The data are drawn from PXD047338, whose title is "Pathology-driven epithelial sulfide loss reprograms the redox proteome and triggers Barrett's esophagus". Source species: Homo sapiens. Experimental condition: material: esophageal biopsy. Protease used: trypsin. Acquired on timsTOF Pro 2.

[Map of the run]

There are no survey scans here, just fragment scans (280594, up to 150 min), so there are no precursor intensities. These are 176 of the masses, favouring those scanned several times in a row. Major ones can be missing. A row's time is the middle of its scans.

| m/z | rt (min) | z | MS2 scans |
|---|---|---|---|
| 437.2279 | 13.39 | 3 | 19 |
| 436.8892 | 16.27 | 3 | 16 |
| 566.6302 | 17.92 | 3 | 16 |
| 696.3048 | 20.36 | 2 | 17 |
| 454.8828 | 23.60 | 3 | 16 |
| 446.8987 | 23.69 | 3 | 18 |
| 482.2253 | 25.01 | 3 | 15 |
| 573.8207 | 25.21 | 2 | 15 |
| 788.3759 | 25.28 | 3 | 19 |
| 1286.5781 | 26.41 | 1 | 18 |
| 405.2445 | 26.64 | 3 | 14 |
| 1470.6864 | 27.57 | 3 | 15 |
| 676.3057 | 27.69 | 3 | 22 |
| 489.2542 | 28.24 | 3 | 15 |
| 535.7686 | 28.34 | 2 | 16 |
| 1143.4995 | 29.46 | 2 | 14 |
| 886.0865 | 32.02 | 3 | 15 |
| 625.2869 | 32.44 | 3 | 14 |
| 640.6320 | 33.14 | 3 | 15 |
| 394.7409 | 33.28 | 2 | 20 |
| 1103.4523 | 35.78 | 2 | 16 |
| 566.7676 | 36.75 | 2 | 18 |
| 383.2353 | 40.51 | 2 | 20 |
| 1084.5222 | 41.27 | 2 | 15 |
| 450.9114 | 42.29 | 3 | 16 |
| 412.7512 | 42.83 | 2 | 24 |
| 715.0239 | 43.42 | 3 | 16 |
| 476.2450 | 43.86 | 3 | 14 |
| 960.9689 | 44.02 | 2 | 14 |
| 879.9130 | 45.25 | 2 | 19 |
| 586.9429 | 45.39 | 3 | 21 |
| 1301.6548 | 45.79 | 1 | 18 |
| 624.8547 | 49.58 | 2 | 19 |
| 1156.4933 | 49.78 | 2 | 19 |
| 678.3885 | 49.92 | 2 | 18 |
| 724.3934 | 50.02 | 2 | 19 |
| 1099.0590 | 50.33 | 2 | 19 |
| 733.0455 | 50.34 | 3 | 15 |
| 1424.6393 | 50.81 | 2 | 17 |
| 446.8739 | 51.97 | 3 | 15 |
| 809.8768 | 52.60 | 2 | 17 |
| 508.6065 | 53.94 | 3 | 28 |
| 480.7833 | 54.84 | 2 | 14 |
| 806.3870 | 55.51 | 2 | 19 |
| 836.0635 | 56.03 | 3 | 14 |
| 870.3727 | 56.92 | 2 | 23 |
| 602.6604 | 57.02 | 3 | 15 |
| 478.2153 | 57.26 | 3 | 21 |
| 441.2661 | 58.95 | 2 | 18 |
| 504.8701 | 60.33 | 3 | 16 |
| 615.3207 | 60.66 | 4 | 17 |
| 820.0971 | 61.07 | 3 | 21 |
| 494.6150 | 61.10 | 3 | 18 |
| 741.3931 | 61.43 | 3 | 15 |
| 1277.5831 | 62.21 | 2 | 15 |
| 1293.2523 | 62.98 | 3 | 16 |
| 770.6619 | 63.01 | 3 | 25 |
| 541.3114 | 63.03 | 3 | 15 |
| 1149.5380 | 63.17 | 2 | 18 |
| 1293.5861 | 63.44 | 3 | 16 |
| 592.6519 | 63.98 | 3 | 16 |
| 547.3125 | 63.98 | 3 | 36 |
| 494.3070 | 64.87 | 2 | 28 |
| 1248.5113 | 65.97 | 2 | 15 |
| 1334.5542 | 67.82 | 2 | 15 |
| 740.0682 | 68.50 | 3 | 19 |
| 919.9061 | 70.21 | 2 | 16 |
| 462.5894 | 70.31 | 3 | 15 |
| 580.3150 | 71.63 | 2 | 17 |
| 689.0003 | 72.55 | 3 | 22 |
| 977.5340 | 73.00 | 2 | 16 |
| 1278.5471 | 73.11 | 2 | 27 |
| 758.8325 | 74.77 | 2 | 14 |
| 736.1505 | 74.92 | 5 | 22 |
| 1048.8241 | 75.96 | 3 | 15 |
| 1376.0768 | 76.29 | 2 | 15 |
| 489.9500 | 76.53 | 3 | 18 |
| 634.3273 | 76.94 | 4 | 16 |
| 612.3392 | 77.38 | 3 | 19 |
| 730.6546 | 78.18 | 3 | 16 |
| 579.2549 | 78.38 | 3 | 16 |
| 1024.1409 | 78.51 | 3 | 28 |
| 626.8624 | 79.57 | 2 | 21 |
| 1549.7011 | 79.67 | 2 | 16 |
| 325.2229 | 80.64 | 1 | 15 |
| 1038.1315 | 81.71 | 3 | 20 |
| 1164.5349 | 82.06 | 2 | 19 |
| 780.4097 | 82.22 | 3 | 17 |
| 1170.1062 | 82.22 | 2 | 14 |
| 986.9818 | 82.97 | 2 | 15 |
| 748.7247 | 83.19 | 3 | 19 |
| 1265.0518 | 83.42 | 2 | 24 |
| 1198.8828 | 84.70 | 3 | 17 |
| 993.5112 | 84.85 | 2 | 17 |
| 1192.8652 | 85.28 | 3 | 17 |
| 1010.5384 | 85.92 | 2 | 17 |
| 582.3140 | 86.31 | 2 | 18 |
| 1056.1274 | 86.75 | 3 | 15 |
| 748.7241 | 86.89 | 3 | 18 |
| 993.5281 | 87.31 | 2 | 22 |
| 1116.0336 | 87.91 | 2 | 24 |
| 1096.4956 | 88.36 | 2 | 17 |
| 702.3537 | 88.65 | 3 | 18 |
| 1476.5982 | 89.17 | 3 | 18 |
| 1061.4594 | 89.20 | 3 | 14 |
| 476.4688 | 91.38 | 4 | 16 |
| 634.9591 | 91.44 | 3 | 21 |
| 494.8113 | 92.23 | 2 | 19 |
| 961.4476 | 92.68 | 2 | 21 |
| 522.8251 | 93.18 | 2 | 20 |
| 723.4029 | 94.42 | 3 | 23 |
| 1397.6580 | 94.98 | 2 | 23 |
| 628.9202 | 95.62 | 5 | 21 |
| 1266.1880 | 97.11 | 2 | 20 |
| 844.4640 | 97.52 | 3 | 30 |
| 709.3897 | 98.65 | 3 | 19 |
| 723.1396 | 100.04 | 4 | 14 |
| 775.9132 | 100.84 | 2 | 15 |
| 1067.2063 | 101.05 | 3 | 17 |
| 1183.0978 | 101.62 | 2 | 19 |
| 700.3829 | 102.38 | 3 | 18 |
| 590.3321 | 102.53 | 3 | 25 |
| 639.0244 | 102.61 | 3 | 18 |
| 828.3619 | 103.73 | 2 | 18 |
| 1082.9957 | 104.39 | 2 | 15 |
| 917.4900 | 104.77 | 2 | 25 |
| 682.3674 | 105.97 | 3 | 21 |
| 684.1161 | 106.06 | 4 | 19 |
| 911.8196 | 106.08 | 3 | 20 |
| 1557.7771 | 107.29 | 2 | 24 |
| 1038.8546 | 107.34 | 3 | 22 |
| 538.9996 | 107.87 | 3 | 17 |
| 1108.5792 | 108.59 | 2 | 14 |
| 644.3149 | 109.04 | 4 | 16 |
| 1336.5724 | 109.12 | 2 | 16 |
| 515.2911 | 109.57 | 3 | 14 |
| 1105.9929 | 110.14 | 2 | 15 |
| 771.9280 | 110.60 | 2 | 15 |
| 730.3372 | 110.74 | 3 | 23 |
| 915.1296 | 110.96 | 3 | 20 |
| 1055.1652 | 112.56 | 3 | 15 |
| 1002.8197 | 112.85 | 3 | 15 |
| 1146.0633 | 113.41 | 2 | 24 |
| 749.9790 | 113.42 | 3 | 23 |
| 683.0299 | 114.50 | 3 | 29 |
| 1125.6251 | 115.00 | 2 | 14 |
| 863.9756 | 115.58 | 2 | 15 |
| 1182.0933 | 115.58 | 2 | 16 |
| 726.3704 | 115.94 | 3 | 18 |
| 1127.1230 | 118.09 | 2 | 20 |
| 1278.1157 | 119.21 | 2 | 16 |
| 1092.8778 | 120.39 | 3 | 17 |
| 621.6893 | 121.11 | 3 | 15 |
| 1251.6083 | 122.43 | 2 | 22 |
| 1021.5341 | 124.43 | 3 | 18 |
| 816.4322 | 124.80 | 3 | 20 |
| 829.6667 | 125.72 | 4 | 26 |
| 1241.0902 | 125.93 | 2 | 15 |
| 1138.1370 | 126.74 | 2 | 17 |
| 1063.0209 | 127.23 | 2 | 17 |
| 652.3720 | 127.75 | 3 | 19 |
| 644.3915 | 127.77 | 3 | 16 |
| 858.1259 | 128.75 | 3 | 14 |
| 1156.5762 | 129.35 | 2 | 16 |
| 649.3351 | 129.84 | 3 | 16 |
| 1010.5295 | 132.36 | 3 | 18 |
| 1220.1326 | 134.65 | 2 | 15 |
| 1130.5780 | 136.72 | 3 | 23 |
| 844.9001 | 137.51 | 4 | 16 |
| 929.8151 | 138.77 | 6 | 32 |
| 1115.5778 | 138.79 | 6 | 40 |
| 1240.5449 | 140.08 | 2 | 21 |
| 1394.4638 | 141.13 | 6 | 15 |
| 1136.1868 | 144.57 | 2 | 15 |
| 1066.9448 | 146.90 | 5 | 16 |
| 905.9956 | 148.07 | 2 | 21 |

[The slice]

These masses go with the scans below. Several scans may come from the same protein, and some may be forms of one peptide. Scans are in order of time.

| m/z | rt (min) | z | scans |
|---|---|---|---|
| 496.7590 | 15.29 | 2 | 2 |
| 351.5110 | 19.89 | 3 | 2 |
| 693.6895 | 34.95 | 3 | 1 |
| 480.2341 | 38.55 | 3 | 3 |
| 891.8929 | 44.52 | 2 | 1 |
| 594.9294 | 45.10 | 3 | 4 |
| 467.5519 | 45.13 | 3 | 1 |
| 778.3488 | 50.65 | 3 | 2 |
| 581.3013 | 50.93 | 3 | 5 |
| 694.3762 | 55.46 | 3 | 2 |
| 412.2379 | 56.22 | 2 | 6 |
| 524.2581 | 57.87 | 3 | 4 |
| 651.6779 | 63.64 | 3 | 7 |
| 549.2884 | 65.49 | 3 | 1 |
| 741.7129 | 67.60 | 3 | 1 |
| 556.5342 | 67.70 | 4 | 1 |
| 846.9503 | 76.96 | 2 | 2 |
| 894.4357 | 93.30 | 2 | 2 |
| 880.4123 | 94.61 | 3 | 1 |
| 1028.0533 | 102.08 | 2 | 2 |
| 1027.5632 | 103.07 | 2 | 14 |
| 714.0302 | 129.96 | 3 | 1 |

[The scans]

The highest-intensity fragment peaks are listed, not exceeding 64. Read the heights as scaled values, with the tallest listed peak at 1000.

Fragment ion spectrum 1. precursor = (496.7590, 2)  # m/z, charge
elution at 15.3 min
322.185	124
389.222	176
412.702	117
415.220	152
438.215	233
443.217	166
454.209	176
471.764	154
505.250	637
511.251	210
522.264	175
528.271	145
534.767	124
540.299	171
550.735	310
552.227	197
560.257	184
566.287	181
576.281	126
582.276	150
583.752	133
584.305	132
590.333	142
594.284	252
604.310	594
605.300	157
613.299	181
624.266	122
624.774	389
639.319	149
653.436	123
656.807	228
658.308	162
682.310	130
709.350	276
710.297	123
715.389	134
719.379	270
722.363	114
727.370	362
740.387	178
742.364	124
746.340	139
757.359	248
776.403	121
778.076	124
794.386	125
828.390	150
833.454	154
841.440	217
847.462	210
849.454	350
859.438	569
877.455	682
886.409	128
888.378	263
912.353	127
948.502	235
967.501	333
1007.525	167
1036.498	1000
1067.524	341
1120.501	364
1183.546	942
Call: HKPGLGEGTP
Estimated confidence: 0.99
Alternative assignments: none close
Protein: Protein S100-A9 (S100A9, P06702)
Marked peaks:
322.185	124 = ?
389.222	176 = ?
412.702	117 = ?
415.220	152 = ?
438.215	233 = ?
443.217	166 = ?
454.209	176 = ?
471.764	154 = ?
505.250	637 = ?
511.251	210 = ?
522.264	175 = ?
528.271	145 = ?
534.767	124 = ?
540.299	171 = ?
550.735	310 = ?
552.227	197 = ?
560.257	184 = ?
566.287	181 = ?
576.281	126 = ?
582.276	150 = ?
583.752	133 = ?
584.305	132 = ?
590.333	142 = b6
594.284	252 = ?
604.310	594 = ?
605.300	157 = ?
613.299	181 = ?
624.266	122 = ?
624.774	389 = ?
639.319	149 = ?
653.436	123 = ?
656.807	228 = ?
658.308	162 = ?
682.310	130 = ?
709.350	276 = y8-18
710.297	123 = ?
715.389	134 = ?
719.379	270 = b7
722.363	114 = ?
727.370	362 = y8
740.387	178 = ?
742.364	124 = ?
746.340	139 = ?
757.359	248 = ?
776.403	121 = b8
778.076	124 = ?
794.386	125 = ?
828.390	150 = ?
833.454	154 = ?
841.440	217 = ?
847.462	210 = ?
849.454	350 = a9
859.438	569 = b9-18
877.455	682 = b9
886.409	128 = ?
888.378	263 = ?
912.353	127 = ?
948.502	235 = ?
967.501	333 = ?
1007.525	167 = ?
1036.498	1000 = ?
1067.524	341 = ?
1120.501	364 = ?
1183.546	942 = ?

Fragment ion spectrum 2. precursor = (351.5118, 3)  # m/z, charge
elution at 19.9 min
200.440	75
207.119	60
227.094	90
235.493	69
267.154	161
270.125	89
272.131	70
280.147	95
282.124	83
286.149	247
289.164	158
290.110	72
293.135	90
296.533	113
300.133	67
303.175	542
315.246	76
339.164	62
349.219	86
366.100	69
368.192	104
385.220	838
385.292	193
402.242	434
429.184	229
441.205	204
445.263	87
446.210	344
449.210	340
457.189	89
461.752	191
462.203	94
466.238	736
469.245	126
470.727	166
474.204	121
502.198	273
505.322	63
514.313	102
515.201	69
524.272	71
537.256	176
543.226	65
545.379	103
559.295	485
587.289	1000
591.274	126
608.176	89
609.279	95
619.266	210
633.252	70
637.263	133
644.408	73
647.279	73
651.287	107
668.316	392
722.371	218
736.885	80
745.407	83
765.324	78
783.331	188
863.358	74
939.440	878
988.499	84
Call: IRDW[Oxidation]YQR
Estimated confidence: 0.90
Alternative assignments: none close
Protein: Keratin, type I cytoskeletal 14 (KRT14, P02533) (or a close relative), a common contaminant
Marked peaks:
200.440	75 = ?
207.119	60 = ?
227.094	90 = ?
235.493	69 = ?
267.154	161 = ?
270.125	89 = ?
272.131	70 = ?
280.147	95 = ?
282.124	83 = ?
286.149	247 = y2-17
289.164	158 = ?
290.110	72 = ?
293.135	90 = ?
296.533	113 = ?
300.133	67 = ?
303.175	542 = y2
315.246	76 = ?
339.164	62 = ?
349.219	86 = ?
366.100	69 = ?
368.192	104 = b3-17
385.220	838 = b3
385.292	193 = ?
402.242	434 = ?
429.184	229 = ?
441.205	204 = ?
445.263	87 = ?
446.210	344 = ?
449.210	340 = y3-17
457.189	89 = ?
461.752	191 = ?
462.203	94 = ?
466.238	736 = y3
469.245	126 = ?
470.727	166 = ?
474.204	121 = int. RDW[Oxidation]
502.198	273 = ?
505.322	63 = ?
514.313	102 = ?
515.201	69 = ?
524.272	71 = ?
537.256	176 = ?
543.226	65 = ?
545.379	103 = ?
559.295	485 = a4
587.289	1000 = b4
591.274	126 = ?
608.176	89 = ?
609.279	95 = ?
619.266	210 = ?
633.252	70 = ?
637.263	133 = ?
644.408	73 = ?
647.279	73 = ?
651.287	107 = y4-17
668.316	392 = y4
722.371	218 = ?
736.885	80 = ?
745.407	83 = ?
765.324	78 = y5-18
783.331	188 = y5
863.358	74 = ?
939.440	878 = y6
988.499	84 = ?

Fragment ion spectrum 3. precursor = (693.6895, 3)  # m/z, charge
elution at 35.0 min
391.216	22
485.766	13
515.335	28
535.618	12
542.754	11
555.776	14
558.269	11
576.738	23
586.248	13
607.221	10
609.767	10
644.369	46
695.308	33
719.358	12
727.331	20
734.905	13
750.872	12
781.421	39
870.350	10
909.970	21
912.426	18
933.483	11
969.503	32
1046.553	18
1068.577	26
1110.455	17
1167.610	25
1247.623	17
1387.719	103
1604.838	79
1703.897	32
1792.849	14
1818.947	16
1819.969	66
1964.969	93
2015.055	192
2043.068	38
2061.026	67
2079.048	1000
Call: unidentified

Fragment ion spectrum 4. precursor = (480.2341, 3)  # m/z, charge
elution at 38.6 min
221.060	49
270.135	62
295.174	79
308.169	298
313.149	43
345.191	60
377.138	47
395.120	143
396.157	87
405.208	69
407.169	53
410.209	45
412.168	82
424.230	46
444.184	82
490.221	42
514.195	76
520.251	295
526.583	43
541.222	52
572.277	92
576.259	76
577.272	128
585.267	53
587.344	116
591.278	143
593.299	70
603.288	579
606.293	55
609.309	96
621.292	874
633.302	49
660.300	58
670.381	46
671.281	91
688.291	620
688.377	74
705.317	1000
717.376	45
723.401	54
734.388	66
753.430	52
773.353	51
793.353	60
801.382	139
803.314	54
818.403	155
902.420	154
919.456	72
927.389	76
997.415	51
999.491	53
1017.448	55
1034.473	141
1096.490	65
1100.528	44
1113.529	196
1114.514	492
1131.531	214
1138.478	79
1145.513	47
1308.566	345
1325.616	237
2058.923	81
Call: LGHPDTLN[Ammonia-loss]QGEFK
Estimated confidence: 0.50
Alternative assignments: LGHPDTLNQ[Ammonia-loss]GEFK 0.25
The fragments leave the site open.
Protein: Protein S100-A9 (S100A9, P06702), if the peptide is right
Marked peaks under the best match:
221.060	49 = ?
270.135	62 = ?
295.174	79 = ?
308.169	298 = b3
313.149	43 = ?
345.191	60 = ?
377.138	47 = ?
395.120	143 = ?
396.157	87 = ?
405.208	69 = y3-18
407.169	53 = int. GHPD
410.209	45 = ?
412.168	82 = ?
424.230	46 = ?
444.184	82 = ?
490.221	42 = ?
514.195	76 = ?
520.251	295 = b5
526.583	43 = ?
541.222	52 = ?
572.277	92 = ?
576.259	76 = ?
577.272	128 = ?
585.267	53 = ?
587.344	116 = ?
591.278	143 = y5-17
593.299	70 = a6
603.288	579 = b6-18
606.293	55 = ?
609.309	96 = ?
621.292	874 = b6
633.302	49 = ?
660.300	58 = ?
670.381	46 = ?
671.281	91 = ?
688.291	620 = y6-17
688.377	74 = ?
705.317	1000 = y6
717.376	45 = ?
723.401	54 = ?
734.388	66 = b7
753.430	52 = ?
773.353	51 = ?
793.353	60 = ?
801.382	139 = y7-17
803.314	54 = ?
818.403	155 = y7
902.420	154 = y8-17
919.456	72 = y8
927.389	76 = ?
997.415	51 = ?
999.491	53 = ?
1017.448	55 = y9-17
1034.473	141 = y9
1096.490	65 = ?
1100.528	44 = ?
1113.529	196 = y10-18
1114.514	492 = y10-17
1131.531	214 = y10
1138.478	79 = ?
1145.513	47 = b11
1308.566	345 = y12-17
1325.616	237 = y12
2058.923	81 = ?

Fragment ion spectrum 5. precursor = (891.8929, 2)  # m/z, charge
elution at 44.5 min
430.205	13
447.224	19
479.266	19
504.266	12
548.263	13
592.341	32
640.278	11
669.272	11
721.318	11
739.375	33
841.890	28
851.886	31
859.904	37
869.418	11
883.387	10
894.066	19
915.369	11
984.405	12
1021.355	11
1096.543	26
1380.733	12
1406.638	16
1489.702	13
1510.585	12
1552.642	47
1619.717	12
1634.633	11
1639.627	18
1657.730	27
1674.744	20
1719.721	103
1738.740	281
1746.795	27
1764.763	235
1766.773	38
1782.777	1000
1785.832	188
Call: VIEHIM[Oxidation]EDLDTNADK + an aluminium ion in place of three protons (+23.958 Da) (site open)
Estimated confidence: 0.40
Alternative assignments: none close
Protein: Protein S100-A9 (S100A9, P06702), if the peptide is right
Marked peaks:
430.205	13 = ?
447.224	19 = y4
479.266	19 = b4
504.266	12 = ?
548.263	13 = y5
592.341	32 = b5
640.278	11 = ?
669.272	11 = ?
721.318	11 = ?
739.375	33 = b6
841.890	28 = ?
851.886	31 = ?
859.904	37 = precursor-64(2+)
869.418	11 = ?
883.387	10 = precursor-17(2+)
894.066	19 = ?
915.369	11 = y8
984.405	12 = ?
1021.355	11 = ?
1096.543	26 = b9
1380.733	12 = ?
1406.638	16 = ?
1489.702	13 = ?
1510.585	12 = ?
1552.642	47 = y13-18
1619.717	12 = y14-64
1634.633	11 = ?
1639.627	18 = ?
1657.730	27 = ?
1674.744	20 = ?
1719.721	103 = ?
1738.740	281 = ?
1746.795	27 = ?
1764.763	235 = ?
1766.773	38 = ?
1782.777	1000 = ?
1785.832	188 = ?

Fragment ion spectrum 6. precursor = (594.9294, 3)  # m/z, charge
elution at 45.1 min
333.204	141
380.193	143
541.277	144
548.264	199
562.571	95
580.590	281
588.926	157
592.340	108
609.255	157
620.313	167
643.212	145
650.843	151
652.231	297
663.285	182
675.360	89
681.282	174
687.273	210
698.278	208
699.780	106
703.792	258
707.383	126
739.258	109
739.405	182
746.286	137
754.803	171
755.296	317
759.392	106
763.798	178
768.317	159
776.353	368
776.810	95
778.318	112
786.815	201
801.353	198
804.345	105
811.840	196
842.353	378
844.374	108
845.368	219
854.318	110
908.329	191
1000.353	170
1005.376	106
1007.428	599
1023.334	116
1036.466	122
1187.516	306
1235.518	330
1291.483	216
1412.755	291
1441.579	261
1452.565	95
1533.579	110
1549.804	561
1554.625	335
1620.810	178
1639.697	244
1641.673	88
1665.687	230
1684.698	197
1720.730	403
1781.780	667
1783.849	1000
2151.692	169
Call: not identified

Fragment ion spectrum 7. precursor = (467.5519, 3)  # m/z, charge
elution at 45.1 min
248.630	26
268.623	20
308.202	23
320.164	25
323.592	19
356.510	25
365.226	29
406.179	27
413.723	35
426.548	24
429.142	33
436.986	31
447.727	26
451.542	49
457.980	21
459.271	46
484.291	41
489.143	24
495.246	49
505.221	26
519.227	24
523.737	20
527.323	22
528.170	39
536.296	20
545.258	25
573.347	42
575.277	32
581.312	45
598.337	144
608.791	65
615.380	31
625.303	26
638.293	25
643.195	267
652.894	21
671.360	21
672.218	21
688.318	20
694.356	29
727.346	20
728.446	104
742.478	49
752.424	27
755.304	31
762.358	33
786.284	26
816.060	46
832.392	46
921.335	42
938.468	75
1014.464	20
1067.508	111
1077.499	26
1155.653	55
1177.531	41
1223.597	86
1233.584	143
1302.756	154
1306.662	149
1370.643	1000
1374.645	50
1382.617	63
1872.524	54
Call: M[Oxidation]SVEADINGLRR plus an aluminium ion in place of three protons (+23.958 Da), site not determined
Estimated confidence: 0.40
Alternative assignments: none close
Protein: Keratin, type I cytoskeletal 14 (KRT14, P02533) (or a close relative), a common contaminant, if the peptide is right
Marked peaks:
248.630	26 = ?
268.623	20 = ?
308.202	23 = ?
320.164	25 = ?
323.592	19 = ?
356.510	25 = y9(3+)
365.226	29 = ?
406.179	27 = ?
413.723	35 = ?
426.548	24 = ?
429.142	33 = ?
436.986	31 = ?
447.727	26 = ?
451.542	49 = ?
457.980	21 = ?
459.271	46 = ?
484.291	41 = y4-17
489.143	24 = ?
495.246	49 = ?
505.221	26 = ?
519.227	24 = ?
523.737	20 = ?
527.323	22 = ?
528.170	39 = ?
536.296	20 = ?
545.258	25 = ?
573.347	42 = ?
575.277	32 = y10-17(2+)
581.312	45 = ?
598.337	144 = y5-17
608.791	65 = ?
615.380	31 = ?
625.303	26 = ?
638.293	25 = ?
643.195	267 = ?
652.894	21 = ?
671.360	21 = ?
672.218	21 = ?
688.318	20 = ?
694.356	29 = ?
727.346	20 = ?
728.446	104 = y6
742.478	49 = ?
752.424	27 = ?
755.304	31 = ?
762.358	33 = ?
786.284	26 = b7
816.060	46 = ?
832.392	46 = ?
921.335	42 = ?
938.468	75 = y8
1014.464	20 = ?
1067.508	111 = y9
1077.499	26 = ?
1155.653	55 = ?
1177.531	41 = ?
1223.597	86 = ?
1233.584	143 = ?
1302.756	154 = ?
1306.662	149 = ?
1370.643	1000 = ?
1374.645	50 = ?
1382.617	63 = ?
1872.524	54 = ?

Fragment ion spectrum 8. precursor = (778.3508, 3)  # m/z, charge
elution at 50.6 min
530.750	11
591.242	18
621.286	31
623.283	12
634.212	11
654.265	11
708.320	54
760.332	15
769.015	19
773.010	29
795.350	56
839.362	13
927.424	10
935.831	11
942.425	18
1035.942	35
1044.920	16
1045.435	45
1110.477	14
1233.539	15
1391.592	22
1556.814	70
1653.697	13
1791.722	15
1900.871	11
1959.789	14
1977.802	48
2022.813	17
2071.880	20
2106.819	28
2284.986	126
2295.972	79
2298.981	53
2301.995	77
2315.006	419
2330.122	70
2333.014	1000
Call: LLEGEDAHLSSSQFSSGSQSSR + an aluminium ion in place of three protons (+23.958 Da) (site open)
Estimated confidence: 0.40
Alternative assignments: none close
Protein: Keratin, type I cytoskeletal 14 (KRT14, P02533) (or a close relative), a common contaminant, if the peptide is right
Marked peaks:
530.750	11 = ?
591.242	18 = ?
621.286	31 = y6
623.283	12 = ?
634.212	11 = ?
654.265	11 = ?
708.320	54 = y7
760.332	15 = ?
769.015	19 = ?
773.010	29 = ?
795.350	56 = y8
839.362	13 = ?
927.424	10 = ?
935.831	11 = ?
942.425	18 = y9
1035.942	35 = ?
1044.920	16 = y20-18(2+)
1045.435	45 = y20-17(2+)
1110.477	14 = y21(2+)
1233.539	15 = ?
1391.592	22 = b13
1556.814	70 = ?
1653.697	13 = ?
1791.722	15 = y17
1900.871	11 = ?
1959.789	14 = y19-18
1977.802	48 = y19
2022.813	17 = ?
2071.880	20 = b20
2106.819	28 = y20
2284.986	126 = ?
2295.972	79 = ?
2298.981	53 = ?
2301.995	77 = ?
2315.006	419 = ?
2330.122	70 = ?
2333.014	1000 = precursor

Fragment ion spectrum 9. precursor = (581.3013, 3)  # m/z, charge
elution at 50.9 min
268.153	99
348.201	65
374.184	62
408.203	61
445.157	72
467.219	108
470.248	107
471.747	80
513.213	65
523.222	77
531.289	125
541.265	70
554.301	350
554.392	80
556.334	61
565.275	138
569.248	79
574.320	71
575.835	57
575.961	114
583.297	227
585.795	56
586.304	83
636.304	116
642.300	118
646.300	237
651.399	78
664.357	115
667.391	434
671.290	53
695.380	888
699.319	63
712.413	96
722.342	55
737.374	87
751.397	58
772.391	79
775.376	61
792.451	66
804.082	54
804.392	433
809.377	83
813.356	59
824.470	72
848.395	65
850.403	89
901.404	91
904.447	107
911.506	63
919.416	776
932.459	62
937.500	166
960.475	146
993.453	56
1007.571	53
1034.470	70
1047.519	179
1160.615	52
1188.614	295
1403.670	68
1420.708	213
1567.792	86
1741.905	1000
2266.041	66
Call: QRPAEIKDYSPYFK
Estimated confidence: 0.90
Alternative assignments: none close
Protein: Keratin, type I cytoskeletal 14 (KRT14, P02533) (or a close relative), a common contaminant
Marked peaks:
268.153	99 = ?
348.201	65 = b6(2+)
374.184	62 = ?
408.203	61 = ?
445.157	72 = ?
467.219	108 = ?
470.248	107 = ?
471.747	80 = ?
513.213	65 = ?
523.222	77 = ?
531.289	125 = ?
541.265	70 = ?
554.301	350 = y4
554.392	80 = ?
556.334	61 = ?
565.275	138 = b5-17
569.248	79 = ?
574.320	71 = ?
575.835	57 = ?
575.961	114 = ?
583.297	227 = ?
585.795	56 = b10-18(2+)
586.304	83 = b10-17(2+)
636.304	116 = ?
642.300	118 = ?
646.300	237 = ?
651.399	78 = ?
664.357	115 = ?
667.391	434 = a6
671.290	53 = ?
695.380	888 = b6
699.319	63 = ?
712.413	96 = ?
722.342	55 = ?
737.374	87 = ?
751.397	58 = ?
772.391	79 = ?
775.376	61 = ?
792.451	66 = ?
804.082	54 = ?
804.392	433 = y6
809.377	83 = ?
813.356	59 = ?
824.470	72 = ?
848.395	65 = ?
850.403	89 = ?
901.404	91 = y7-18
904.447	107 = ?
911.506	63 = ?
919.416	776 = y7
932.459	62 = ?
937.500	166 = ?
960.475	146 = ?
993.453	56 = ?
1007.571	53 = ?
1034.470	70 = ?
1047.519	179 = y8
1160.615	52 = y9
1188.614	295 = b10
1403.670	68 = ?
1420.708	213 = ?
1567.792	86 = ?
1741.905	1000 = precursor
2266.041	66 = ?

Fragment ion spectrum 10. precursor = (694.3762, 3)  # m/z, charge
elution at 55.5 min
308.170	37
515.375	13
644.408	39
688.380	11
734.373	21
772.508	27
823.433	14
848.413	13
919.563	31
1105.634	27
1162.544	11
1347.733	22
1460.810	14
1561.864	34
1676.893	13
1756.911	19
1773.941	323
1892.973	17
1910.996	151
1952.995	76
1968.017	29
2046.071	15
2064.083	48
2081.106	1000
Call: LGHPDTLNQGEFKELVRK
Estimated confidence: 0.99
Alternative assignments: none close
Protein: Protein S100-A9 (S100A9, P06702)
Marked peaks:
308.170	37 = b3
515.375	13 = ?
644.408	39 = y5
688.380	11 = precursor-18(3+)
734.373	21 = b7
772.508	27 = y6
823.433	14 = ?
848.413	13 = b8
919.563	31 = y7
1105.634	27 = y9
1162.544	11 = b11
1347.733	22 = y11
1460.810	14 = y12
1561.864	34 = y13
1676.893	13 = y14
1756.911	19 = y15-17
1773.941	323 = y15
1892.973	17 = y16-18
1910.996	151 = y16
1952.995	76 = ?
1968.017	29 = y17
2046.071	15 = ?
2064.083	48 = ?
2081.106	1000 = precursor

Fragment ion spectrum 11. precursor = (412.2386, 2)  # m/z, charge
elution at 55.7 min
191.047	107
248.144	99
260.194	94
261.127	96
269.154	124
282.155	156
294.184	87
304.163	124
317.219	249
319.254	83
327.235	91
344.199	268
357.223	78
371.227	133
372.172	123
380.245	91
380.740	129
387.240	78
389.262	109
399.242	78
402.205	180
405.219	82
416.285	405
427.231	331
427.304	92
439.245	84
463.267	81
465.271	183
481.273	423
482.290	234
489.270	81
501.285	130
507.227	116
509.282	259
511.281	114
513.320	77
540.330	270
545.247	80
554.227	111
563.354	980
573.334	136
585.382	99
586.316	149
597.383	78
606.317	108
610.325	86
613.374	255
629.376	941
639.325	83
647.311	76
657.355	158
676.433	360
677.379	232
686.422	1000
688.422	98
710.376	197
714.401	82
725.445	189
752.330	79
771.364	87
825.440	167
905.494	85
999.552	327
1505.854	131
Call: M[Oxidation]IFVGIK
Estimated confidence: 0.99
Alternative assignments: none close
Protein: Cytochrome c (CYCS, P99999)
Marked peaks:
191.047	107 = ?
248.144	99 = ?
260.194	94 = y2
261.127	96 = b2
269.154	124 = ?
282.155	156 = ?
294.184	87 = ?
304.163	124 = int. FVG
317.219	249 = y3
319.254	83 = ?
327.235	91 = ?
344.199	268 = b3-64
357.223	78 = ?
371.227	133 = ?
372.172	123 = ?
380.245	91 = ?
380.740	129 = ?
387.240	78 = ?
389.262	109 = ?
399.242	78 = ?
402.205	180 = ?
405.219	82 = ?
416.285	405 = y4
427.231	331 = ?
427.304	92 = ?
439.245	84 = ?
463.267	81 = ?
465.271	183 = ?
481.273	423 = ?
482.290	234 = ?
489.270	81 = ?
501.285	130 = ?
507.227	116 = ?
509.282	259 = ?
511.281	114 = ?
513.320	77 = ?
540.330	270 = ?
545.247	80 = ?
554.227	111 = ?
563.354	980 = y5
573.334	136 = ?
585.382	99 = ?
586.316	149 = ?
597.383	78 = ?
606.317	108 = ?
610.325	86 = ?
613.374	255 = b6-64
629.376	941 = ?
639.325	83 = ?
647.311	76 = ?
657.355	158 = ?
676.433	360 = y6
677.379	232 = b6
686.422	1000 = ?
688.422	98 = ?
710.376	197 = ?
714.401	82 = ?
725.445	189 = ?
752.330	79 = ?
771.364	87 = ?
825.440	167 = ?
905.494	85 = ?
999.552	327 = ?
1505.854	131 = ?

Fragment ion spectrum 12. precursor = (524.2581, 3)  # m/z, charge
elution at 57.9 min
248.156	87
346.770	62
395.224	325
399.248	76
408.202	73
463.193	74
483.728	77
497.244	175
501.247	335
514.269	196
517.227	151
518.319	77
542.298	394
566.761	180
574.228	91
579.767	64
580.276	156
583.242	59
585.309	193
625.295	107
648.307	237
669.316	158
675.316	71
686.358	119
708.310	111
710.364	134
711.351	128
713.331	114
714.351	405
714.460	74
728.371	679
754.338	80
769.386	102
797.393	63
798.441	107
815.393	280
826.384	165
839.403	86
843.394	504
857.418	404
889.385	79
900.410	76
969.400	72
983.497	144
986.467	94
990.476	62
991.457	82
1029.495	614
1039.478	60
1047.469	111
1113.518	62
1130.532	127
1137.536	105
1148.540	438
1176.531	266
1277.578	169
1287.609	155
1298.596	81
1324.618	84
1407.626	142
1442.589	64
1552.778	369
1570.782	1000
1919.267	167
Call: NRKDAEEWFFTK
Estimated confidence: 0.99
Alternative assignments: none close
Protein: Keratin, type I cytoskeletal 14 (KRT14, P02533) (or a close relative), a common contaminant
Marked peaks:
248.156	87 = y2
346.770	62 = ?
395.224	325 = y3
399.248	76 = b3
408.202	73 = ?
463.193	74 = int. EWF
483.728	77 = ?
497.244	175 = b4-17
501.247	335 = ?
514.269	196 = b4
517.227	151 = ?
518.319	77 = ?
542.298	394 = y4
566.761	180 = ?
574.228	91 = ?
579.767	64 = b9-18(2+)
580.276	156 = ?
583.242	59 = ?
585.309	193 = b5
625.295	107 = ?
648.307	237 = ?
669.316	158 = ?
675.316	71 = ?
686.358	119 = a6
708.310	111 = ?
710.364	134 = y5-18
711.351	128 = y5-17
713.331	114 = ?
714.351	405 = b6
714.460	74 = ?
728.371	679 = y5
754.338	80 = ?
769.386	102 = ?
797.393	63 = ?
798.441	107 = ?
815.393	280 = a7
826.384	165 = b7-17
839.403	86 = y6-18
843.394	504 = b7
857.418	404 = y6
889.385	79 = ?
900.410	76 = ?
969.400	72 = ?
983.497	144 = ?
986.467	94 = y7
990.476	62 = ?
991.457	82 = ?
1029.495	614 = b8
1039.478	60 = y8-18
1047.469	111 = ?
1113.518	62 = ?
1130.532	127 = ?
1137.536	105 = ?
1148.540	438 = a9
1176.531	266 = b9
1277.578	169 = ?
1287.609	155 = ?
1298.596	81 = ?
1324.618	84 = ?
1407.626	142 = b11-17
1442.589	64 = ?
1552.778	369 = ?
1570.782	1000 = ?
1919.267	167 = ?

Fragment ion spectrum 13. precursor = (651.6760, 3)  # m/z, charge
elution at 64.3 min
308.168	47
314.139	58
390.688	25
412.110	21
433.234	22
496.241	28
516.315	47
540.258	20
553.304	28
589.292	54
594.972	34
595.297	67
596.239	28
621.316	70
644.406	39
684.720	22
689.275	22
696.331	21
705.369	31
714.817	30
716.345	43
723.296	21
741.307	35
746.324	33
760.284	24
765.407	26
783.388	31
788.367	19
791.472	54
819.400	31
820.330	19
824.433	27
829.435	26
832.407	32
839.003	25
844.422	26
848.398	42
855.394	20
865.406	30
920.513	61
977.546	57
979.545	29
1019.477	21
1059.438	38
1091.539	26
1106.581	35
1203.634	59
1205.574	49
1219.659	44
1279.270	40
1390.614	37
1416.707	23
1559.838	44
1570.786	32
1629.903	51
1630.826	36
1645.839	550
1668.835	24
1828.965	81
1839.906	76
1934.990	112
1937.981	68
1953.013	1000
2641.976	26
Compared with scan 10, the neutral mass is about 128.10 Da lighter. Recurring here: that scan's b3. Shifted by that mass: that scan's y5 to 516.315 (y4 here), y6 to 644.406 (y5 here), y7 to 791.472 (y6 here), y9 to 977.546 (y8 here), y11 to 1219.659 (y10 here).
Call: LGHPDTLNQGEFKELVR
Estimated confidence: 0.99
Alternative assignments: none close
Protein: Protein S100-A9 (S100A9, P06702)
Marked peaks:
308.168	47 = b3
314.139	58 = ?
390.688	25 = ?
412.110	21 = ?
433.234	22 = ?
496.241	28 = ?
516.315	47 = y4
540.258	20 = ?
553.304	28 = y9(2+)
589.292	54 = ?
594.972	34 = y15(3+)
595.297	67 = ?
596.239	28 = ?
621.316	70 = ?
644.406	39 = y5
684.720	22 = ?
689.275	22 = ?
696.331	21 = ?
705.369	31 = ?
714.817	30 = ?
716.345	43 = ?
723.296	21 = ?
741.307	35 = ?
746.324	33 = ?
760.284	24 = ?
765.407	26 = ?
783.388	31 = ?
788.367	19 = ?
791.472	54 = y6
819.400	31 = ?
820.330	19 = ?
824.433	27 = ?
829.435	26 = ?
832.407	32 = ?
839.003	25 = ?
844.422	26 = ?
848.398	42 = ?
855.394	20 = ?
865.406	30 = ?
920.513	61 = y7
977.546	57 = y8
979.545	29 = ?
1019.477	21 = ?
1059.438	38 = ?
1091.539	26 = ?
1106.581	35 = ?
1203.634	59 = ?
1205.574	49 = ?
1219.659	44 = y10
1279.270	40 = ?
1390.614	37 = ?
1416.707	23 = ?
1559.838	44 = ?
1570.786	32 = ?
1629.903	51 = ?
1630.826	36 = ?
1645.839	550 = y14
1668.835	24 = ?
1828.965	81 = ?
1839.906	76 = y16
1934.990	112 = ?
1937.981	68 = ?
1953.013	1000 = precursor
2641.976	26 = ?

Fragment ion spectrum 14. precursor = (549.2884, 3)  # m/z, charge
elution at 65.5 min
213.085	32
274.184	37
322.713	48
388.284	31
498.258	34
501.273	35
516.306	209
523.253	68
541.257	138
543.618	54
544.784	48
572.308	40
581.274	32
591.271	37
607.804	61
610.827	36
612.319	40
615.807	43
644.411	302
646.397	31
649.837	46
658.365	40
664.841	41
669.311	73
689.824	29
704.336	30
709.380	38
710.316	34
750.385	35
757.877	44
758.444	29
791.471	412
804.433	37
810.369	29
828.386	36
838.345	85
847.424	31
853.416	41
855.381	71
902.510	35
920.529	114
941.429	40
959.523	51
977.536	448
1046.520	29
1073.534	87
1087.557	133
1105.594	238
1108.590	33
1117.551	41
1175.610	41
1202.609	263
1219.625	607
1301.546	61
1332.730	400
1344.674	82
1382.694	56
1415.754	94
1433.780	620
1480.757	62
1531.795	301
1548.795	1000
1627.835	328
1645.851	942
Compared with scan 13, the neutral mass is about 307.16 Da lighter. Shared peaks include scan 13's y4, y5, y6, y7 and y8.
Call: PDTLNQGEFKELVR
Estimated confidence: 0.99
Alternative assignments: none close
Protein: Protein S100-A9 (S100A9, P06702)
Marked peaks:
213.085	32 = b2
274.184	37 = y2
322.713	48 = y5(2+)
388.284	31 = ?
498.258	34 = ?
501.273	35 = ?
516.306	209 = y4
523.253	68 = b5-18
541.257	138 = b5
543.618	54 = precursor-17(3+)
544.784	48 = y9-17(2+)
572.308	40 = ?
581.274	32 = ?
591.271	37 = ?
607.804	61 = ?
610.827	36 = ?
612.319	40 = ?
615.807	43 = ?
644.411	302 = y5
646.397	31 = ?
649.837	46 = ?
658.365	40 = y11-17(2+)
664.841	41 = ?
669.311	73 = b6
689.824	29 = ?
704.336	30 = ?
709.380	38 = ?
710.316	34 = ?
750.385	35 = ?
757.877	44 = ?
758.444	29 = ?
791.471	412 = y6
804.433	37 = ?
810.369	29 = ?
828.386	36 = ?
838.345	85 = b8-17
847.424	31 = ?
853.416	41 = ?
855.381	71 = b8
902.510	35 = y7-18
920.529	114 = y7
941.429	40 = ?
959.523	51 = y8-18
977.536	448 = y8
1046.520	29 = ?
1073.534	87 = ?
1087.557	133 = ?
1105.594	238 = y9
1108.590	33 = ?
1117.551	41 = ?
1175.610	41 = ?
1202.609	263 = y10-17
1219.625	607 = y10
1301.546	61 = ?
1332.730	400 = y11
1344.674	82 = ?
1382.694	56 = ?
1415.754	94 = y12-18
1433.780	620 = y12
1480.757	62 = ?
1531.795	301 = y13-17
1548.795	1000 = y13
1627.835	328 = ?
1645.851	942 = precursor

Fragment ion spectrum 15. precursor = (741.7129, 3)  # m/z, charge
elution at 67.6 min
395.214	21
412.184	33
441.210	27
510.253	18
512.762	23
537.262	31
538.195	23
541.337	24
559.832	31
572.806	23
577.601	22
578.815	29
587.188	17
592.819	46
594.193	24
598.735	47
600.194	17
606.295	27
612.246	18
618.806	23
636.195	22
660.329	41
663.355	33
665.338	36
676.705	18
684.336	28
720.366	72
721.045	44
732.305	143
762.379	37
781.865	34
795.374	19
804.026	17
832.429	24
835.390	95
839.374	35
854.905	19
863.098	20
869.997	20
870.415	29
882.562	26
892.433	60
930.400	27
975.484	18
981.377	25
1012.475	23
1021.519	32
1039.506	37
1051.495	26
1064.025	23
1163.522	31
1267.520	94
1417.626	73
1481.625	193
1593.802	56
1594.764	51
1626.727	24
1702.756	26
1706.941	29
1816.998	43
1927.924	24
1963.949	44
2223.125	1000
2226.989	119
Call: ALGM[Oxidation]KLPETNLFETEETRK
Estimated confidence: 0.60
Alternative assignments: none close
Protein: Lysine--tRNA ligase (KARS1, Q15046), if the peptide is right
Marked peaks:
395.214	21 = ?
412.184	33 = ?
441.210	27 = ?
510.253	18 = ?
512.762	23 = ?
537.262	31 = ?
538.195	23 = ?
541.337	24 = ?
559.832	31 = ?
572.806	23 = ?
577.601	22 = ?
578.815	29 = ?
587.188	17 = ?
592.819	46 = b11(2+)
594.193	24 = ?
598.735	47 = ?
600.194	17 = ?
606.295	27 = ?
612.246	18 = ?
618.806	23 = ?
636.195	22 = ?
660.329	41 = ?
663.355	33 = ?
665.338	36 = ?
676.705	18 = ?
684.336	28 = y11(2+)
720.366	72 = ?
721.045	44 = ?
732.305	143 = ?
762.379	37 = ?
781.865	34 = ?
795.374	19 = ?
804.026	17 = ?
832.429	24 = ?
835.390	95 = ?
839.374	35 = ?
854.905	19 = ?
863.098	20 = ?
869.997	20 = ?
870.415	29 = ?
882.562	26 = ?
892.433	60 = y7
930.400	27 = ?
975.484	18 = ?
981.377	25 = ?
1012.475	23 = ?
1021.519	32 = ?
1039.506	37 = y8
1051.495	26 = ?
1064.025	23 = ?
1163.522	31 = ?
1267.520	94 = ?
1417.626	73 = ?
1481.625	193 = ?
1593.802	56 = y13
1594.764	51 = ?
1626.727	24 = ?
1702.756	26 = ?
1706.941	29 = ?
1816.998	43 = ?
1927.924	24 = ?
1963.949	44 = y16-18
2223.125	1000 = precursor
2226.989	119 = ?

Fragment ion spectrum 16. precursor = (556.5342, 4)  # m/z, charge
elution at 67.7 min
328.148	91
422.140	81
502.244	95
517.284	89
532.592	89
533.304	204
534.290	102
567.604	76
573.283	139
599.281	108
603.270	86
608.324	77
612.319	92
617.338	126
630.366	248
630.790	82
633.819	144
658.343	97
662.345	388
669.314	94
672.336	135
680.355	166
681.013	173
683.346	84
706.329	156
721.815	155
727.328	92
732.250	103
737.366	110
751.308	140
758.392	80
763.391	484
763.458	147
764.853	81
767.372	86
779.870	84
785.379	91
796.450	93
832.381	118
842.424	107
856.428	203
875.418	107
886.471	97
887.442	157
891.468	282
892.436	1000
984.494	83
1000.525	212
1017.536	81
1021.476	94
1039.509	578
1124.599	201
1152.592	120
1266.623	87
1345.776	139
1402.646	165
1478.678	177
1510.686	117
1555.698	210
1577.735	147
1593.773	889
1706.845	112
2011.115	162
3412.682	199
Call: ALGM[Oxidation]KLPETNLFETEETRK
Estimated confidence: 0.99
Alternative assignments: none close
Protein: Lysine--tRNA ligase (KARS1, Q15046)
Marked peaks:
328.148	91 = int. PET
422.140	81 = ?
502.244	95 = ?
517.284	89 = b5
532.592	89 = ?
533.304	204 = y4
534.290	102 = ?
567.604	76 = ?
573.283	139 = ?
599.281	108 = ?
603.270	86 = ?
608.324	77 = ?
612.319	92 = y15(3+)
617.338	126 = ?
630.366	248 = b6
630.790	82 = ?
633.819	144 = y10(2+)
658.343	97 = ?
662.345	388 = y5
669.314	94 = ?
672.336	135 = ?
680.355	166 = y17(3+)
681.013	173 = ?
683.346	84 = ?
706.329	156 = ?
721.815	155 = ?
727.328	92 = ?
732.250	103 = ?
737.366	110 = ?
751.308	140 = ?
758.392	80 = ?
763.391	484 = y6
763.458	147 = ?
764.853	81 = ?
767.372	86 = ?
779.870	84 = ?
785.379	91 = ?
796.450	93 = ?
832.381	118 = ?
842.424	107 = ?
856.428	203 = ?
875.418	107 = y7-17
886.471	97 = ?
887.442	157 = ?
891.468	282 = ?
892.436	1000 = y7
984.494	83 = ?
1000.525	212 = ?
1017.536	81 = ?
1021.476	94 = y8-18
1039.509	578 = y8
1124.599	201 = ?
1152.592	120 = y9
1266.623	87 = y10
1345.776	139 = ?
1402.646	165 = ?
1478.678	177 = ?
1510.686	117 = ?
1555.698	210 = ?
1577.735	147 = ?
1593.773	889 = y13
1706.845	112 = y14
2011.115	162 = ?
3412.682	199 = ?

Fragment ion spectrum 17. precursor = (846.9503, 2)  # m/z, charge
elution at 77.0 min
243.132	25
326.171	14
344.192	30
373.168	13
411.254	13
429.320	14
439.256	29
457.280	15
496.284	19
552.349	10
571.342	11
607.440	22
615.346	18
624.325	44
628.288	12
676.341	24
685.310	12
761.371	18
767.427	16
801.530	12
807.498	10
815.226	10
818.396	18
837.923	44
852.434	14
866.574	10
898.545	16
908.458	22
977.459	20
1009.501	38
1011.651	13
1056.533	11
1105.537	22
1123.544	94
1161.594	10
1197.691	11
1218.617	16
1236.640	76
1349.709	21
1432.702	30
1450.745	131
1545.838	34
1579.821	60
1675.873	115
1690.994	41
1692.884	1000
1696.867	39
Call: IETIINTFHQYSVK
Estimated confidence: 0.99
Alternative assignments: none close
Protein: Protein S100-A9 (S100A9, P06702)
Marked peaks:
243.132	25 = b2
326.171	14 = b3-18
344.192	30 = ?
373.168	13 = ?
411.254	13 = ?
429.320	14 = ?
439.256	29 = b4-18
457.280	15 = ?
496.284	19 = y4
552.349	10 = b5-18
571.342	11 = ?
607.440	22 = ?
615.346	18 = ?
624.325	44 = y5
628.288	12 = ?
676.341	24 = ?
685.310	12 = ?
761.371	18 = ?
767.427	16 = b7-18
801.530	12 = ?
807.498	10 = ?
815.226	10 = ?
818.396	18 = ?
837.923	44 = precursor-18(2+)
852.434	14 = ?
866.574	10 = ?
898.545	16 = ?
908.458	22 = y7
977.459	20 = ?
1009.501	38 = y8
1011.651	13 = ?
1056.533	11 = ?
1105.537	22 = y9-18
1123.544	94 = y9
1161.594	10 = ?
1197.691	11 = ?
1218.617	16 = y10-18
1236.640	76 = y10
1349.709	21 = y11
1432.702	30 = ?
1450.745	131 = y12
1545.838	34 = ?
1579.821	60 = y13
1675.873	115 = ?
1690.994	41 = ?
1692.884	1000 = precursor
1696.867	39 = ?

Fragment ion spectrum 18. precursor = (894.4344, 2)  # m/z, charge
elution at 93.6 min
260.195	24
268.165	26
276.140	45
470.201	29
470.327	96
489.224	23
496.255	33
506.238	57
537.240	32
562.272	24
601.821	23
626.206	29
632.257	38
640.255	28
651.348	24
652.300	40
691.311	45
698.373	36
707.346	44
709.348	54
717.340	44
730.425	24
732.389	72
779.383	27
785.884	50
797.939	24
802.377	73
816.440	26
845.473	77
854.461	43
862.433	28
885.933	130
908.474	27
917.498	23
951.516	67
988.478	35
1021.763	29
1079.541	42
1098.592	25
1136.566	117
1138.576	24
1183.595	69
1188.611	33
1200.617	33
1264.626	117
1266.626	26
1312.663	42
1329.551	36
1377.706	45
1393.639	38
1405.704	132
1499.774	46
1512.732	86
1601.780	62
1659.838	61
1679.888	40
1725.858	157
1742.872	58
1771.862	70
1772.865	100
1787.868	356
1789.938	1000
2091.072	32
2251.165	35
Call: GAFTFQGSM[Oxidation]IDM[Oxidation]PLLK
Estimated confidence: 0.99
Alternative assignments: none close
Protein: Citramalyl-CoA lyase, mitochondrial (CLYBL, Q8N0X4)
Marked peaks:
260.195	24 = y2
268.165	26 = ?
276.140	45 = ?
470.201	29 = ?
470.327	96 = y4
489.224	23 = ?
496.255	33 = ?
506.238	57 = b5-18
537.240	32 = ?
562.272	24 = ?
601.821	23 = ?
626.206	29 = ?
632.257	38 = ?
640.255	28 = ?
651.348	24 = ?
652.300	40 = b6
691.311	45 = b7-18
698.373	36 = ?
707.346	44 = ?
709.348	54 = ?
717.340	44 = ?
730.425	24 = ?
732.389	72 = y6
779.383	27 = ?
785.884	50 = ?
797.939	24 = ?
802.377	73 = ?
816.440	26 = ?
845.473	77 = y7
854.461	43 = ?
862.433	28 = precursor-64(2+)
885.933	130 = precursor-17(2+)
908.474	27 = ?
917.498	23 = ?
951.516	67 = ?
988.478	35 = ?
1021.763	29 = ?
1079.541	42 = y9
1098.592	25 = ?
1136.566	117 = y10
1138.576	24 = ?
1183.595	69 = ?
1188.611	33 = ?
1200.617	33 = y11-64
1264.626	117 = y11
1266.626	26 = ?
1312.663	42 = ?
1329.551	36 = ?
1377.706	45 = ?
1393.639	38 = ?
1405.704	132 = ?
1499.774	46 = ?
1512.732	86 = y13
1601.780	62 = ?
1659.838	61 = ?
1679.888	40 = ?
1725.858	157 = ?
1742.872	58 = ?
1771.862	70 = ?
1772.865	100 = ?
1787.868	356 = precursor
1789.938	1000 = ?
2091.072	32 = ?
2251.165	35 = ?

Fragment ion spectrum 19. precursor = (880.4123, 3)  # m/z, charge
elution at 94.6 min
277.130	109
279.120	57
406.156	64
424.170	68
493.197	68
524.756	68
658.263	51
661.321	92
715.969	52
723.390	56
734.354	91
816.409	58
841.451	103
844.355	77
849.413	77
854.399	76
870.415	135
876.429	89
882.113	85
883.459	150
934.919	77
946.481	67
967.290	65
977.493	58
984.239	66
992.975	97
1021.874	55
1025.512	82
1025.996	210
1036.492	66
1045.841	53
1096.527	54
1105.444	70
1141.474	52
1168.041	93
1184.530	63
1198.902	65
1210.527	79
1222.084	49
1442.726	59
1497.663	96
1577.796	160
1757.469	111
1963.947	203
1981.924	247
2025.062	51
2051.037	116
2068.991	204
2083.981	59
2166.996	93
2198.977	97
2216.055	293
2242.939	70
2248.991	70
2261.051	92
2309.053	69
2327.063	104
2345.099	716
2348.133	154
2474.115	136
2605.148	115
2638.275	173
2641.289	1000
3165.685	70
Call: VIEHIM[Oxidation]EDLDTNADKQLSFEEF
Estimated confidence: 0.30
Alternative assignments: none close
Protein: Protein S100-A9 (S100A9, P06702), if the peptide is right
Marked peaks:
277.130	109 = ?
279.120	57 = ?
406.156	64 = y3-18
424.170	68 = y3
493.197	68 = ?
524.756	68 = ?
658.263	51 = y5
661.321	92 = ?
715.969	52 = ?
723.390	56 = ?
734.354	91 = ?
816.409	58 = ?
841.451	103 = ?
844.355	77 = ?
849.413	77 = ?
854.399	76 = ?
870.415	135 = ?
876.429	89 = ?
882.113	85 = ?
883.459	150 = ?
934.919	77 = b16(2+)
946.481	67 = ?
967.290	65 = ?
977.493	58 = ?
984.239	66 = ?
992.975	97 = ?
1021.874	55 = ?
1025.512	82 = ?
1025.996	210 = b18-18(2+)
1036.492	66 = ?
1045.841	53 = ?
1096.527	54 = b9
1105.444	70 = ?
1141.474	52 = ?
1168.041	93 = ?
1184.530	63 = ?
1198.902	65 = ?
1210.527	79 = ?
1222.084	49 = ?
1442.726	59 = ?
1497.663	96 = b13
1577.796	160 = ?
1757.469	111 = ?
1963.947	203 = b17-18
1981.924	247 = b17
2025.062	51 = ?
2051.037	116 = ?
2068.991	204 = b18
2083.981	59 = ?
2166.996	93 = ?
2198.977	97 = b19-17
2216.055	293 = b19
2242.939	70 = ?
2248.991	70 = ?
2261.051	92 = ?
2309.053	69 = ?
2327.063	104 = b20-18
2345.099	716 = b20
2348.133	154 = ?
2474.115	136 = b21
2605.148	115 = ?
2638.275	173 = ?
2641.289	1000 = ?
3165.685	70 = ?

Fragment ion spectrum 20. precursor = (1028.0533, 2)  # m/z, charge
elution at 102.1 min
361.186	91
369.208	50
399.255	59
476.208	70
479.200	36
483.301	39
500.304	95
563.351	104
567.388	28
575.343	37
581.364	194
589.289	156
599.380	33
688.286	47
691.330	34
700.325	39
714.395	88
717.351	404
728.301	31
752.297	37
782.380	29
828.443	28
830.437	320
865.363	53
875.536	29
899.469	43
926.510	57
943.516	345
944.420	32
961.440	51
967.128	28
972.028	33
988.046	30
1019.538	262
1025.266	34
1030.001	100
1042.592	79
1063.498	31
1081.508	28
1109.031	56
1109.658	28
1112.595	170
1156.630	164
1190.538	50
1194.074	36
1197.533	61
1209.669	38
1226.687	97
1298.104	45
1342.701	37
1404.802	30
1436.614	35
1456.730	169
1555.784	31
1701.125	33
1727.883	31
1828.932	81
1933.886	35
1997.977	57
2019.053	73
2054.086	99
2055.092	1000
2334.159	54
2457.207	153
Call: ILTATVDNANVLLQIDN[Deamidated]AR
Estimated confidence: 0.95
Alternative assignments: none close
Protein: Keratin, type I cytoskeletal 14 (KRT14, P02533) (or a close relative), a common contaminant
Marked peaks:
361.186	91 = y3
369.208	50 = ?
399.255	59 = b4
476.208	70 = y4
479.200	36 = ?
483.301	39 = ?
500.304	95 = b5
563.351	104 = ?
567.388	28 = ?
575.343	37 = ?
581.364	194 = b6-18
589.289	156 = y5
599.380	33 = b6
688.286	47 = ?
691.330	34 = ?
700.325	39 = y6-17
714.395	88 = b7
717.351	404 = y6
728.301	31 = ?
752.297	37 = ?
782.380	29 = ?
828.443	28 = b8
830.437	320 = y7
865.363	53 = ?
875.536	29 = ?
899.469	43 = b9
926.510	57 = y8-17
943.516	345 = y8
944.420	32 = ?
961.440	51 = ?
967.128	28 = ?
972.028	33 = ?
988.046	30 = ?
1019.538	262 = precursor-17(2+)
1025.266	34 = ?
1030.001	100 = ?
1042.592	79 = y9
1063.498	31 = ?
1081.508	28 = ?
1109.031	56 = ?
1109.658	28 = ?
1112.595	170 = b11
1156.630	164 = y10
1190.538	50 = ?
1194.074	36 = ?
1197.533	61 = ?
1209.669	38 = y11-18
1226.687	97 = ?
1298.104	45 = ?
1342.701	37 = ?
1404.802	30 = ?
1436.614	35 = ?
1456.730	169 = y13
1555.784	31 = y14
1701.125	33 = ?
1727.883	31 = y16
1828.932	81 = y17
1933.886	35 = ?
1997.977	57 = ?
2019.053	73 = ?
2054.086	99 = ?
2055.092	1000 = precursor
2334.159	54 = ?
2457.207	153 = ?

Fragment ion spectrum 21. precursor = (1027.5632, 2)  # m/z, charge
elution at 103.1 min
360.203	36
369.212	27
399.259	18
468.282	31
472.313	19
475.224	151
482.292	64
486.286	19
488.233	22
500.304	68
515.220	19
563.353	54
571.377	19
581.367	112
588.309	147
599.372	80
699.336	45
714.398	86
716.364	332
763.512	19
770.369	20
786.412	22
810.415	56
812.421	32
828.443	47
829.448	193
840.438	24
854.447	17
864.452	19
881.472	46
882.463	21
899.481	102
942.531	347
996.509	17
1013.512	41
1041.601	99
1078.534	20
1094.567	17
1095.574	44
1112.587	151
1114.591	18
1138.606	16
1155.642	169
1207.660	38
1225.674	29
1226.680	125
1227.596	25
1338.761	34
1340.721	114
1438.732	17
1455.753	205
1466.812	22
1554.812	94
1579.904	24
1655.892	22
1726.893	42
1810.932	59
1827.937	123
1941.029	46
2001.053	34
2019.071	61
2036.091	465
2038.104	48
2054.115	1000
Against scan 20, this peptide measures about 0.98 Da lighter. Shared peaks include scan 20's b4, b5, b6, b7, b8, b9 and b11. Moved by the same mass: that scan's y4 to 475.224, y5 to 588.309, y6 to 716.364, y7 to 829.448, y8 to 942.531.
Call: ILTATVDNANVLLQIDNAR
Estimated confidence: 0.99
Alternative assignments: none close
Protein: Keratin, type I cytoskeletal 14 (KRT14, P02533) (or a close relative), a common contaminant
Marked peaks:
360.203	36 = ?
369.212	27 = ?
399.259	18 = b4
468.282	31 = ?
472.313	19 = a5
475.224	151 = y4
482.292	64 = b5-18
486.286	19 = ?
488.233	22 = ?
500.304	68 = b5
515.220	19 = ?
563.353	54 = ?
571.377	19 = a6
581.367	112 = b6-18
588.309	147 = y5
599.372	80 = b6
699.336	45 = y6-17
714.398	86 = b7
716.364	332 = y6
763.512	19 = ?
770.369	20 = ?
786.412	22 = ?
810.415	56 = ?
812.421	32 = y7-17
828.443	47 = b8
829.448	193 = y7
840.438	24 = ?
854.447	17 = ?
864.452	19 = ?
881.472	46 = b9-18
882.463	21 = b9-17
899.481	102 = b9
942.531	347 = y8
996.509	17 = ?
1013.512	41 = b10
1041.601	99 = y9
1078.534	20 = ?
1094.567	17 = b11-18
1095.574	44 = b11-17
1112.587	151 = b11
1114.591	18 = ?
1138.606	16 = y10-17
1155.642	169 = y10
1207.660	38 = b12-18
1225.674	29 = b12
1226.680	125 = y11
1227.596	25 = ?
1338.761	34 = b13
1340.721	114 = y12
1438.732	17 = y13-17
1455.753	205 = y13
1466.812	22 = b14
1554.812	94 = y14
1579.904	24 = b15
1655.892	22 = ?
1726.893	42 = y16
1810.932	59 = y17-17
1827.937	123 = y17
1941.029	46 = y18
2001.053	34 = ?
2019.071	61 = ?
2036.091	465 = ?
2038.104	48 = ?
2054.115	1000 = precursor

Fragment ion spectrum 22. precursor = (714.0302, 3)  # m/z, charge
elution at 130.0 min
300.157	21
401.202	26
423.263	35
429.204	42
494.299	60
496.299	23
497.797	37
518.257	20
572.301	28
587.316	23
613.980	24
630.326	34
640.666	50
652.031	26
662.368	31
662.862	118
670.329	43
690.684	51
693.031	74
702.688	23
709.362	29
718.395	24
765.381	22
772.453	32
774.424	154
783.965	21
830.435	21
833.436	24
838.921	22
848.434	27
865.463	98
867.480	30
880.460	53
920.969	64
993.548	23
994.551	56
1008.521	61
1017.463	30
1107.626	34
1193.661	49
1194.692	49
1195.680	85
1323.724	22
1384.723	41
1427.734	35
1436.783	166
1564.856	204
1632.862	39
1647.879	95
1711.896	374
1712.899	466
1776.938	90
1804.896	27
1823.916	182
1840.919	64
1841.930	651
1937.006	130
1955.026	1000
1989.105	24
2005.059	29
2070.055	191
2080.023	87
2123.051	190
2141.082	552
Call: none found

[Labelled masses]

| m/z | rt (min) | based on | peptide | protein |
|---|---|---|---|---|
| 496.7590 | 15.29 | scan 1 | HKPGLGEGTP | S100A9 |
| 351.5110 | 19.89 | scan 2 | IRDW[Oxidation]YQR | KRT14 (or a close relative), a contaminant |
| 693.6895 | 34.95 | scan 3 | unlabelled | - |
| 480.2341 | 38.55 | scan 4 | LGHPDTLN[Ammonia-loss]QGEFK (uncertain) | S100A9, if the peptide is right |
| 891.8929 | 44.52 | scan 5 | VIEHIM[Oxidation]EDLDTNADK with an aluminium ion in place of three protons (+23.958 Da); the site is not settled (only a guess) | S100A9, if the peptide is right |
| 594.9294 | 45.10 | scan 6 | unlabelled | - |
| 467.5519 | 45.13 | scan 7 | M[Oxidation]SVEADINGLRR with an aluminium ion in place of three protons (+23.958 Da); the site is not settled (only a guess) | KRT14 (or a close relative), a contaminant, if the peptide is right |
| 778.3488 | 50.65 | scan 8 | LLEGEDAHLSSSQFSSGSQSSR with an aluminium ion in place of three protons (+23.958 Da) (unlocalised) (only a guess) | KRT14 (or a close relative), a contaminant, if the peptide is right |
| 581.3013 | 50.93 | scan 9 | QRPAEIKDYSPYFK | KRT14 (or a close relative), a contaminant |
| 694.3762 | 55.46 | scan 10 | LGHPDTLNQGEFKELVRK | S100A9 |
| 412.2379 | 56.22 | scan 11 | M[Oxidation]IFVGIK | CYCS |
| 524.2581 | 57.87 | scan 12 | NRKDAEEWFFTK | KRT14 (or a close relative), a contaminant |
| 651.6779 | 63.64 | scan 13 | LGHPDTLNQGEFKELVR | S100A9 |
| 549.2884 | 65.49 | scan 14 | PDTLNQGEFKELVR | S100A9 |
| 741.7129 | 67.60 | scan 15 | ALGM[Oxidation]KLPETNLFETEETRK (uncertain) | KARS1, if the peptide is right |
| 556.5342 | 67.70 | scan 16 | ALGM[Oxidation]KLPETNLFETEETRK | KARS1 |
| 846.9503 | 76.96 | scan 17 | IETIINTFHQYSVK | S100A9 |
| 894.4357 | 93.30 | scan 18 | GAFTFQGSM[Oxidation]IDM[Oxidation]PLLK | CLYBL |
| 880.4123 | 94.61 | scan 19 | VIEHIM[Oxidation]EDLDTNADKQLSFEEF (only a guess) | S100A9, if the peptide is right |
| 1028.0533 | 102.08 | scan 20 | ILTATVDNANVLLQIDN[Deamidated]AR | KRT14 (or a close relative), a contaminant |
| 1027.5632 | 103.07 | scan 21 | ILTATVDNANVLLQIDNAR | KRT14 (or a close relative), a contaminant |
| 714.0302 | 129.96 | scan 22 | unlabelled | - |

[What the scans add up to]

- Scans 1, 10, 13, 14 and 17: 5 peptides of Protein S100-A9 (S100A9, P06702). These scans cover residues 12-43 and 105-114 of its 114 residues. Scans 4, 5 and 19 may belong here too.
- Scans 2, 9, 12, 20 and 21: 4 peptides of Keratin, type I cytoskeletal 14 (KRT14, P02533), a common contaminant. These scans cover residues 147-167, 176-194 and 298-309 of its 472 residues. 1 of the peptides could also come from a close relative. Scans 7 and 8 may belong here too.